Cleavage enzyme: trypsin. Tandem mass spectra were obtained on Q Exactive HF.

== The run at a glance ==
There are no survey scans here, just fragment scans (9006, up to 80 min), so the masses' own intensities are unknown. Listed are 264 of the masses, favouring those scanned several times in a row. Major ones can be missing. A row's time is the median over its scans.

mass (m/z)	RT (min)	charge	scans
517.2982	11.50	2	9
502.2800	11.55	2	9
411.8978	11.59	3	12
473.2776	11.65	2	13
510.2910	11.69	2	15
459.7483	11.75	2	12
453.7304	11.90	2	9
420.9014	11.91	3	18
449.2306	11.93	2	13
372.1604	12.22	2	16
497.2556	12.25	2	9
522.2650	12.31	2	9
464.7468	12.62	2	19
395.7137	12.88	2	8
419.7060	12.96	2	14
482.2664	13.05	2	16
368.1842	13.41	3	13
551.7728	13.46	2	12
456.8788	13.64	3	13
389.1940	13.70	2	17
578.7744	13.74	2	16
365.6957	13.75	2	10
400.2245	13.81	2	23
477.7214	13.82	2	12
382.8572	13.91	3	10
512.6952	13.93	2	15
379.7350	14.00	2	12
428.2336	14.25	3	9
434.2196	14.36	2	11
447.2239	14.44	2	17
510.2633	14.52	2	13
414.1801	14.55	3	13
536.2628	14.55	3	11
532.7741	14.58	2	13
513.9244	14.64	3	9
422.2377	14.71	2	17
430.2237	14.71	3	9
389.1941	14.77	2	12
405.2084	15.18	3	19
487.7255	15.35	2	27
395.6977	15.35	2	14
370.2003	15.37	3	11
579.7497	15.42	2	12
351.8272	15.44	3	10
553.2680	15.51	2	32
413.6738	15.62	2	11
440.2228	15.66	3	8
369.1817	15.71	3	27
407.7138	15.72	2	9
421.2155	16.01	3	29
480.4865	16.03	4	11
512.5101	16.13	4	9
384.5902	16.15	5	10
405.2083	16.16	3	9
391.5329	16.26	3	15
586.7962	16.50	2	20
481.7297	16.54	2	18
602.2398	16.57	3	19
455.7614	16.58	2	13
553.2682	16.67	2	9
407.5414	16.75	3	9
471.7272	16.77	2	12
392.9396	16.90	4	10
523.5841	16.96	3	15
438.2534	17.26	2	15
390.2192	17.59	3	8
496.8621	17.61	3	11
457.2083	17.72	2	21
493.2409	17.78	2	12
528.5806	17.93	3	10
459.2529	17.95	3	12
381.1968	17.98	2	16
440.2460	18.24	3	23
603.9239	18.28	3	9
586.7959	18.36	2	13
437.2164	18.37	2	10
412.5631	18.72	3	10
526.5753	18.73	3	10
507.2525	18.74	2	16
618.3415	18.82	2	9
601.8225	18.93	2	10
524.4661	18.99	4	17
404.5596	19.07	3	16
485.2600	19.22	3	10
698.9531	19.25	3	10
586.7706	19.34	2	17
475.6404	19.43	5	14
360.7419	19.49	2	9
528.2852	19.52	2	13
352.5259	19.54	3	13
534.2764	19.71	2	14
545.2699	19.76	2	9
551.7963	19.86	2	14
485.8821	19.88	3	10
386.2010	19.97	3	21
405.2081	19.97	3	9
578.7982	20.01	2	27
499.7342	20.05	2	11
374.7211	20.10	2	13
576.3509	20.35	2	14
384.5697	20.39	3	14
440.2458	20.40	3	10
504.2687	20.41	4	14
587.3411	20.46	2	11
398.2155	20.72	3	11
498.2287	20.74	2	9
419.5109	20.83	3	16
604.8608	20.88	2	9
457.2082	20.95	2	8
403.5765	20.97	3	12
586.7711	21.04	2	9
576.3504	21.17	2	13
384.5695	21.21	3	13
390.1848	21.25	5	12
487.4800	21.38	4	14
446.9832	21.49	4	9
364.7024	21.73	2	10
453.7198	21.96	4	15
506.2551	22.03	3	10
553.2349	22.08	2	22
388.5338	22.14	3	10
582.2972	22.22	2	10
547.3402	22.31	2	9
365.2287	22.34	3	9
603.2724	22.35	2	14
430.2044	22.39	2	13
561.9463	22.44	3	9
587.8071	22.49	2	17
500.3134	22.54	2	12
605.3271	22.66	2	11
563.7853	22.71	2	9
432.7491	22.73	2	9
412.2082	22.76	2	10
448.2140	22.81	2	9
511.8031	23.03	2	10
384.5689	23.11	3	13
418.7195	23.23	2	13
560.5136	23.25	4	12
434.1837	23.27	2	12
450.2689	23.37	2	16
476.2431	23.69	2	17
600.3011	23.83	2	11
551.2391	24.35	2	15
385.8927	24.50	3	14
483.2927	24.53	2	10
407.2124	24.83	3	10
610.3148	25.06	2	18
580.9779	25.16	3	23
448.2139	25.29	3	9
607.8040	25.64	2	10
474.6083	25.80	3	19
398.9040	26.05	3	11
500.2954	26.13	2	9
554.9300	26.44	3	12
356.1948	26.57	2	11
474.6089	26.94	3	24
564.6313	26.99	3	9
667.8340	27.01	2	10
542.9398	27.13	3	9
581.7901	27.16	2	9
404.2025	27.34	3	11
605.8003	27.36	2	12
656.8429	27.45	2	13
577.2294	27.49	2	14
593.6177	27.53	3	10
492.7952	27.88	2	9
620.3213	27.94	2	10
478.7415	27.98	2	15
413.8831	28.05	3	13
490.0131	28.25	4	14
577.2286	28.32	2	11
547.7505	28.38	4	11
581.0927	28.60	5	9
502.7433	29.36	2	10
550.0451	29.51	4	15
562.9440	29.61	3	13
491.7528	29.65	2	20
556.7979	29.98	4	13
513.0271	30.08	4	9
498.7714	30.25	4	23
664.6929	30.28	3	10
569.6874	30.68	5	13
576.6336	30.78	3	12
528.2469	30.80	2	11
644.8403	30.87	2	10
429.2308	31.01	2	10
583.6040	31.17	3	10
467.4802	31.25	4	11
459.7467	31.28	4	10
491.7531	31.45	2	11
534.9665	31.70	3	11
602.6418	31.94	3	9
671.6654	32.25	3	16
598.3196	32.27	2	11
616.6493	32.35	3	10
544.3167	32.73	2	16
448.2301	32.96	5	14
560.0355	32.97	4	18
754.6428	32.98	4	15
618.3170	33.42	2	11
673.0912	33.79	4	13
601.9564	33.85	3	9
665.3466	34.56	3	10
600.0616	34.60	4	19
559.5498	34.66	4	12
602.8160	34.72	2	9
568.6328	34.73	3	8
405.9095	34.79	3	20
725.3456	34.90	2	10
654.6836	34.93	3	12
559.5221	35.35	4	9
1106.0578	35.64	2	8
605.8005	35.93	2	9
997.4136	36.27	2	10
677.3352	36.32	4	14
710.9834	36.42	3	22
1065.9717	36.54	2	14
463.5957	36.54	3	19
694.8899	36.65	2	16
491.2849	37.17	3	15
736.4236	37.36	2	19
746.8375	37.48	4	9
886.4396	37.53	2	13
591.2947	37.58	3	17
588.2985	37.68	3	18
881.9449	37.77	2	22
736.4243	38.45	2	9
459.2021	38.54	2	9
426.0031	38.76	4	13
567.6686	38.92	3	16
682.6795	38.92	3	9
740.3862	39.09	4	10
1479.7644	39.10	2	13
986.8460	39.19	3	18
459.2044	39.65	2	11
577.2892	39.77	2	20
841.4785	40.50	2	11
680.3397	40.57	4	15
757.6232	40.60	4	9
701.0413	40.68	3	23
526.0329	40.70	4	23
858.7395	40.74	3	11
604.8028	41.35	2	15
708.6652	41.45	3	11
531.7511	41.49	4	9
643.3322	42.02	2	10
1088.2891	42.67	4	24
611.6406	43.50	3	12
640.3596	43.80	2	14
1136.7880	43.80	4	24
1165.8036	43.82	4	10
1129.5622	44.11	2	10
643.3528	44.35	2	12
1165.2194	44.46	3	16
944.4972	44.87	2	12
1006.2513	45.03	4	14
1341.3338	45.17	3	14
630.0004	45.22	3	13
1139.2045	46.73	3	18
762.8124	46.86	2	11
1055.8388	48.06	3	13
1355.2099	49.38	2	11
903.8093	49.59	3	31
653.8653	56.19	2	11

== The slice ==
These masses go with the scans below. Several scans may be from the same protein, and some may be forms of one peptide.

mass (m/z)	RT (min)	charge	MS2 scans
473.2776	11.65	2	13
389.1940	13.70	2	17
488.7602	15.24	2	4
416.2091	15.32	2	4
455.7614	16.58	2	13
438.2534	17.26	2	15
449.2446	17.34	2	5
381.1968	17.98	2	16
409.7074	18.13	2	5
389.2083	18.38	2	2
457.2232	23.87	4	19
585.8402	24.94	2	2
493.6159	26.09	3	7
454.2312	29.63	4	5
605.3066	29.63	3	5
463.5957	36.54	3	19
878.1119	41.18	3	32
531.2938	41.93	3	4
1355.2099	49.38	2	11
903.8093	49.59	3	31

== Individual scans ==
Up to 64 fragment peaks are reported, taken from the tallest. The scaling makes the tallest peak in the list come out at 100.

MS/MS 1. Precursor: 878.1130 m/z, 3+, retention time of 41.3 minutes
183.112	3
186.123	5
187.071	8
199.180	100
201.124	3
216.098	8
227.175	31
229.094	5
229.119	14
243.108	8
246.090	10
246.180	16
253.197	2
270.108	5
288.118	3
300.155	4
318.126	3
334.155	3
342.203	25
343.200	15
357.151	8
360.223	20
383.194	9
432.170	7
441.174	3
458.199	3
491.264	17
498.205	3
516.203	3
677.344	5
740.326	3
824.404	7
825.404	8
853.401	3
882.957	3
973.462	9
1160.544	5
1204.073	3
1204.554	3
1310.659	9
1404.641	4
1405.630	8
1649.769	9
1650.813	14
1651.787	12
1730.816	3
Peak identities: 183.112: internal SL-H2O, 187.071: internal DA, 199.180: a2, 201.124: internal SL, 216.098: internal TN, 227.175: b2, 229.094: internal NN, 229.119: internal LD, 243.108: internal NQ, 246.090: internal MN, 246.180: y2, 270.108: internal DAT-H2O, 288.118: internal DAT, 300.155: internal LDA, 318.126: internal WM, 334.155: internal FW, 342.203: b3, 343.200: y3-NH3, 357.151: internal NNQ, 360.223: y3, 432.170: internal WMN, 458.199: internal TNNQ, 491.264: y4, 677.344: y5, 824.404: y6, 825.404: y13^2, 853.401: b8-NH3
Possible identities:
- ILDATNNQLPQDRESLFWMNVK (very likely, 90%)

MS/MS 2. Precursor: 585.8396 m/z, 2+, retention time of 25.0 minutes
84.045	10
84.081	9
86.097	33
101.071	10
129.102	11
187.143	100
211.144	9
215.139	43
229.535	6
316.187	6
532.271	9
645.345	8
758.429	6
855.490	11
Peak identities: 84.045: E-H2O immonium, 84.081: K-NH3 immonium, 86.097: L/I immonium, 101.071: Q immonium, 129.102: y1-H2O, 187.143: a2, 211.144: internal PL, 215.139: b2, 316.187: b3, 532.271: y4, 645.345: y5, 758.429: y6, 855.490: y7
Possible identities:
- TITPLIEQQK (near certain, 99%)

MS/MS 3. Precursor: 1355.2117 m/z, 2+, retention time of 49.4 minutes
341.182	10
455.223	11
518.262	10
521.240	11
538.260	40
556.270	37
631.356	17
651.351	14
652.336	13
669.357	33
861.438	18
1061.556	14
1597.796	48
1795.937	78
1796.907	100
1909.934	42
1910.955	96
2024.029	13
Peak identities: 455.223: b5-H2O, 518.262: y5, 556.270: b6-H2O, 631.356: y6, 669.357: y12^2, 861.438: y8, 1061.556: y10, 1597.796: y14, 1795.937: y16, 1909.934: y17
Possible identities:
- SANSLTLINPTPYYLTVTELNAGTR (very likely, 90%)

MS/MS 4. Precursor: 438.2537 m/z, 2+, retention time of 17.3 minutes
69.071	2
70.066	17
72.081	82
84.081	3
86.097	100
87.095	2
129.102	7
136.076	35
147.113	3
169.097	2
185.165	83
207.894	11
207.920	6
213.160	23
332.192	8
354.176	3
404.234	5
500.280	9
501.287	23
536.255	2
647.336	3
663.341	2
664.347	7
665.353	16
Peak identities: 70.066: P immonium, 72.081: V immonium, 84.081: K-NH3 immonium, 86.097: L/I immonium, 129.102: y1-H2O, 136.076: Y immonium, 147.113: y1, 169.097: internal PA, 185.165: a2, 213.160: b2, 332.192: y3, 354.176: internal PAGQ, 500.280: y5, 663.341: y6
Possible identities:
- VIYPAGQK (very likely, 95%)

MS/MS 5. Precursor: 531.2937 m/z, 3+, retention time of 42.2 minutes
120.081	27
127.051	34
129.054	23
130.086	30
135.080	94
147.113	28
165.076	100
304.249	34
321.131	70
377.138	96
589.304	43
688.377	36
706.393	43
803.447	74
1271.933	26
Peak identities: 120.081: F immonium, 130.086: y1-NH3, 147.113: y1, 589.304: b5, 688.377: b6, 706.393: y6, 803.447: y7
Possible identities:
- DGRFIVTPPLFAMK (very likely, 90%)

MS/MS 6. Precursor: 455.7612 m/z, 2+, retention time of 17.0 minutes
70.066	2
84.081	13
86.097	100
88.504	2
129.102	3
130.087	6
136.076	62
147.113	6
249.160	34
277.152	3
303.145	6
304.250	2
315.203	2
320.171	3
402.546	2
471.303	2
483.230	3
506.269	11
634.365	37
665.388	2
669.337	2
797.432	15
Peak identities: 70.066: P immonium, 84.081: K-NH3 immonium, 86.097: L/I immonium, 129.102: y1-H2O, 130.087: y1-NH3, 136.076: Y immonium, 147.113: y1, 249.160: a2, 277.152: b2, 315.203: y3, 320.171: internal YR, 471.303: y4, 634.365: y5, 797.432: y6
Possible identities:
- LYYRPAK (near certain, 99%)

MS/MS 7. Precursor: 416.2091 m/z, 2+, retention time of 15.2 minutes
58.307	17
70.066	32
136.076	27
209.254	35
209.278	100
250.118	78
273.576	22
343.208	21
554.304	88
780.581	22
Peak identities: 70.066: P immonium, 136.076: Y immonium, 250.118: a2, 343.208: y3, 554.304: y5
Possible identities:
- NYPNPAR (very likely, 90%)

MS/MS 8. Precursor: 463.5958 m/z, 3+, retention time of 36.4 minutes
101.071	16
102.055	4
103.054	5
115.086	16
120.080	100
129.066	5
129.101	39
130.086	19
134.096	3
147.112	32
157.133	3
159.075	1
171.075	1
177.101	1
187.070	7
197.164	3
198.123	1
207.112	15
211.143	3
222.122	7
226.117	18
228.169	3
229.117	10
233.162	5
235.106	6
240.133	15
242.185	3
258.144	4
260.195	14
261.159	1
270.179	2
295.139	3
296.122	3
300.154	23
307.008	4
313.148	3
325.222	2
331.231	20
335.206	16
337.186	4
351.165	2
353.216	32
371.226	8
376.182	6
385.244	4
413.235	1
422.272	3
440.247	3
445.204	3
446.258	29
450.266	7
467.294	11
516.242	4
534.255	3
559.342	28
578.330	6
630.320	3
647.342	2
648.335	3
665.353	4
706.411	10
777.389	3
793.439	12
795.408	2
Peak identities: 129.101: y1-H2O, 130.086: y1-NH3, 147.112: y1, 261.159: y2, 385.244: b4
Possible identities:
- TVLAVSDSKNLNK (long shot, 30%)

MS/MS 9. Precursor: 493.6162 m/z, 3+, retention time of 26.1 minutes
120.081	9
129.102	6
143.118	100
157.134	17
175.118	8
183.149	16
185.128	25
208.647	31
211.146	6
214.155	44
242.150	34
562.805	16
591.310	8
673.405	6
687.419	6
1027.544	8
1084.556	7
Peak identities: 143.118: a1, 157.134: internal AL-CO, 175.118: y1, 185.128: internal AL, 214.155: a2, 242.150: b2, 562.805: y10^2, 687.419: y6, 1027.544: y9
Possible identities:
- (cam)-LALPPDQAAEKLR (long shot, 35%)

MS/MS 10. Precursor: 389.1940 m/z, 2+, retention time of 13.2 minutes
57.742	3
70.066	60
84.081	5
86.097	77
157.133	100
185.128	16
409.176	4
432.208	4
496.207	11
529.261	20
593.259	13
Peak identities: 70.066: P immonium, 84.081: K-NH3 immonium, 86.097: L/I immonium, 157.133: a2, 185.128: b2, 409.176: y3, 432.208: y4-CH4SO, 496.207: y4, 529.261: y5-CH4SO, 593.259: y5
Possible identities:
- AIPSM(ox)DK (near certain, 98%)

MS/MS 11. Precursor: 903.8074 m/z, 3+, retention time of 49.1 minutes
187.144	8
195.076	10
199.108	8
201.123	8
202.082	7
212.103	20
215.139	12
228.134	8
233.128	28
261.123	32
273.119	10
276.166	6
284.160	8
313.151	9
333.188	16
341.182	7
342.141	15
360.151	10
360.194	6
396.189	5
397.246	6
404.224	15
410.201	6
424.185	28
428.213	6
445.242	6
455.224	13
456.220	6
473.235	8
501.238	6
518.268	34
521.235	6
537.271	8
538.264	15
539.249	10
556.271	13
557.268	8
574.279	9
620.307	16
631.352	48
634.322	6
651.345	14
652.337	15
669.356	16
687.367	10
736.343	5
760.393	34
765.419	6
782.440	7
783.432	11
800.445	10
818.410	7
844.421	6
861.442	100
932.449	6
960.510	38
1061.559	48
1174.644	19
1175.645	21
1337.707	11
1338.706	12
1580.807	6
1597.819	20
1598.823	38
The same neutral mass as scan 3, in a different charge state and at about the same time. Recurring here: that scan's y5, y6, y8, y10, y12^2 and y14.
Peak identities: 187.144: internal LT-CO, 199.108: internal PT, 201.123: internal SL, 202.082: internal NS, 212.103: internal NP, 215.139: internal LT, 228.134: internal IN, 233.128: internal PY-CO, 261.123: internal PY, 273.119: b3, 276.166: y2, 313.151: internal NPT, 333.188: y3, 342.141: b4-H2O, 360.151: b4, 404.224: y4, 410.201: internal NPTP, 424.185: internal PYY, 428.213: internal ELNA, 445.242: a5, 455.224: b5-H2O, 473.235: b5, 501.238: y5-NH3, 518.268: y5, 537.271: internal PYYL, 556.271: b6-H2O, 574.279: b6, 631.352: y6, 669.356: y12^2, 687.367: b7, 760.393: y7, 782.440: b8-H2O, 783.432: b8-NH3, 800.445: b8, 844.421: y8-NH3, 861.442: y8, 960.510: y9, 1061.559: y10, 1174.644: y11, 1175.645: y21^2, 1337.707: y12, 1338.706: y12 13C, 1580.807: y14-NH3, 1597.819: y14, 1598.823: y14 13C
Possible identities:
- SANSLTLINPTPYYLTVTELNAGTR (near certain, 99%)

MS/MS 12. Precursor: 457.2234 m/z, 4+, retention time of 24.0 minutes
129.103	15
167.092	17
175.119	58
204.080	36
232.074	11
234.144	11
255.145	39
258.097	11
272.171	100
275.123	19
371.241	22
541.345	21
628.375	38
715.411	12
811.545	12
Peak identities: 175.119: y1, 255.145: y2-NH3, 272.171: y2, 715.411: y7
Possible identities:
- KDGGDFDQFTGATITPR (toss-up, 60%)

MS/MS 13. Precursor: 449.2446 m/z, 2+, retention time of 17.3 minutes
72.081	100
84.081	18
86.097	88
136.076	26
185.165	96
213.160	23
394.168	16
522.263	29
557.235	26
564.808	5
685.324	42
Peak identities: 72.081: V immonium, 86.097: L/I immonium, 185.165: a2, 213.160: b2, 685.324: y5
Possible identities:
- LVEFFSR (toss-up, 60%)

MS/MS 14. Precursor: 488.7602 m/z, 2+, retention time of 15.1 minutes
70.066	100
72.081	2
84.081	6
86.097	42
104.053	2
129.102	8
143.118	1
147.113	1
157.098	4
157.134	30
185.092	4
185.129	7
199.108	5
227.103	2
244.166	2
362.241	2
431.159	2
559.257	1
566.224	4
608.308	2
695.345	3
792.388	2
Compared with scan 10, the neutral mass is about 199.13 Da heavier. Shared peaks include that scan's b2. Shifted by that mass: that scan's y3 to 608.308 (y5 here), y4 to 695.345 (y6 here), y5 to 792.388 (y7 here).
Peak identities: 70.066: P immonium, 84.081: K-NH3 immonium, 86.097: L/I immonium, 104.053: M immonium, 129.102: y1-H2O, 147.113: y1, 157.098: internal PS-CO, 157.134: a2, 185.092: internal PS, 185.129: b2, 362.241: y3, 431.159: internal PSMD, 559.257: internal PSMDK, 608.308: y5, 695.345: y6, 792.388: y7
Possible identities:
- AIPSMDKSK (near certain, 99%)

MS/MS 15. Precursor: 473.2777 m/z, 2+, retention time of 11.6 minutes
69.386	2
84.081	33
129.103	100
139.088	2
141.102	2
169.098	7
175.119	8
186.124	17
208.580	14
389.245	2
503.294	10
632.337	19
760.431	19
Peak identities: 84.081: K-NH3 immonium, 169.098: b2-NH3, 175.119: y1, 186.124: b2, 503.294: y4, 632.337: y5, 760.431: y6
Possible identities:
- GKKENTLR (near certain, 99%)

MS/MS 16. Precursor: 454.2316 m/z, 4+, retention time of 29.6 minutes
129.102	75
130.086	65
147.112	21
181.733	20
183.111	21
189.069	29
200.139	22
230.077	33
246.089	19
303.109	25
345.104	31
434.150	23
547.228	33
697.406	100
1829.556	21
Peak identities: 129.102: y1-H2O, 130.086: y1-NH3, 147.112: y1, 189.069: b2, 230.077: internal ND, 246.089: internal MN, 303.109: internal GMN, 345.104: internal NDD, 434.150: b4, 547.228: b5, 697.406: y6
Possible identities:
- MGMNIINDDITGRVHK (very likely, 90%)

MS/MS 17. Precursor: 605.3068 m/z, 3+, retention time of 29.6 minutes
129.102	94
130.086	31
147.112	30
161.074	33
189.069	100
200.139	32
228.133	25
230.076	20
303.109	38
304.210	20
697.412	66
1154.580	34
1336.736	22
The same neutral mass as scan 16, at another charge and at about the same time. Shared peaks include that scan's b2, y1 and y6.
Peak identities: 129.102: y1-H2O, 130.086: y1-NH3, 147.112: y1, 161.074: a2, 189.069: b2, 200.139: internal NI-CO, 228.133: internal NI, 230.076: internal ND, 697.412: y6, 1154.580: y10
Possible identities:
- MGMNIINDDITGRVHK (very likely, 90%)

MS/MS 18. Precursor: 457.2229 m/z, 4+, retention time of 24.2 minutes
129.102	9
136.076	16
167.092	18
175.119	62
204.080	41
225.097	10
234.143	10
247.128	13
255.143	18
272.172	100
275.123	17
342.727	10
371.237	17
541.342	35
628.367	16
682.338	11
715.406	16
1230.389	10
Peak identities: 175.119: y1, 255.143: y2-NH3, 272.172: y2, 715.406: y7
Possible identities:
- KDGGDFDQFTGATITPR (toss-up, 60%)

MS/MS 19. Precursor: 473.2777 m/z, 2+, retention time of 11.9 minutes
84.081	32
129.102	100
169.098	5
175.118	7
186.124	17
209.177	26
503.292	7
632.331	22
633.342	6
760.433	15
The same precursor as scan 15 and at about the same time. The peaks in common include that scan's b2, y1, y4, y5 and y6.
Peak identities: 84.081: K-NH3 immonium, 169.098: b2-NH3, 175.118: y1, 186.124: b2, 503.292: y4, 632.331: y5, 760.433: y6
Possible identities:
- GKKENTLR (near certain, 99%)

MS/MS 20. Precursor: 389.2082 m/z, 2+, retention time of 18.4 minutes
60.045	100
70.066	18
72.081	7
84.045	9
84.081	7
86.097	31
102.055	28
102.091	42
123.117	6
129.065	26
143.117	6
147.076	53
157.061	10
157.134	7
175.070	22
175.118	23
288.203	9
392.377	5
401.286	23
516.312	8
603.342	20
Peak identities: 60.045: a1, 86.097: L/I immonium, 147.076: a2, 157.061: b2-H2O, 175.070: b2, 175.118: y1, 288.203: y2, 401.286: y3, 516.312: y4, 603.342: y5
Possible identities:
- SSSDLLR (near certain, 99%)

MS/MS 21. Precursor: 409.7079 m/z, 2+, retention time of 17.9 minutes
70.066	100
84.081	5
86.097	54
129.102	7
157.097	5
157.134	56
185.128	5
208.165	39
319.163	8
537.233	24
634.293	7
Compared with scan 10, the neutral mass is about 41.03 Da heavier. Shared peaks include scan 10's b2. Moved by the same mass: scan 10's y4 to 537.233, y5 to 634.293.
Peak identities: 70.066: P immonium, 84.081: K-NH3 immonium, 86.097: L/I immonium, 129.102: y1-H2O, 157.134: a2, 185.128: b2, 319.163: y2, 537.233: y4, 634.293: y5
Possible identities:
- AIPSMD(cam)K (toss-up, 60%)

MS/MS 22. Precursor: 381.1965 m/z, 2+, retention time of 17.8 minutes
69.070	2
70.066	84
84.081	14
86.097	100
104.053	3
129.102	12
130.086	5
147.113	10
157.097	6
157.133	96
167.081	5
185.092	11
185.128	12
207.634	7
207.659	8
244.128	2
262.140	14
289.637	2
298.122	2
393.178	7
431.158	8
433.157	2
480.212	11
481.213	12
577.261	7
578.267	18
Against scan 10, the neutral mass is about 16.00 Da lighter. The peaks in common include scan 10's b2. Moved by the same mass: that scan's y3 to 393.178, y4 to 480.212, y5 to 577.261.
Peak identities: 70.066: P immonium, 84.081: K-NH3 immonium, 86.097: L/I immonium, 104.053: M immonium, 129.102: y1-H2O, 130.086: y1-NH3, 147.113: y1, 157.097: internal PS-CO, 157.133: a2, 167.081: internal PS-H2O, 185.092: internal PS, 185.128: b2, 244.128: y2-H2O, 262.140: y2, 393.178: y3, 431.158: internal PSMD, 480.212: y4, 577.261: y5
Possible identities:
- AIPSMDK (near certain, 99%)

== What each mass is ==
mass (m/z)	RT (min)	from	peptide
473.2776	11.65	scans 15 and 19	GKKENTLR
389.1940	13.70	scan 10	AIPSM(ox)DK
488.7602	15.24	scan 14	AIPSMDKSK
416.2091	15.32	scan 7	NYPNPAR
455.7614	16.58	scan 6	LYYRPAK
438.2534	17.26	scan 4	VIYPAGQK
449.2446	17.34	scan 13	LVEFFSR (uncertain)
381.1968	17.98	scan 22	AIPSMDK
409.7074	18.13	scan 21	AIPSMD(cam)K (uncertain)
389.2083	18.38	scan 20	SSSDLLR
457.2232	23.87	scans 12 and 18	KDGGDFDQFTGATITPR (uncertain)
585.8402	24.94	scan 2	TITPLIEQQK
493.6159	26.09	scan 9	(cam)-LALPPDQAAEKLR (only a guess)
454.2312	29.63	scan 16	MGMNIINDDITGRVHK
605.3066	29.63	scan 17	MGMNIINDDITGRVHK
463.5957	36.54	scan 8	TVLAVSDSKNLNK (only a guess)
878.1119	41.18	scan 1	ILDATNNQLPQDRESLFWMNVK
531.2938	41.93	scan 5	DGRFIVTPPLFAMK
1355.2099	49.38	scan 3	SANSLTLINPTPYYLTVTELNAGTR
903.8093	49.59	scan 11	SANSLTLINPTPYYLTVTELNAGTR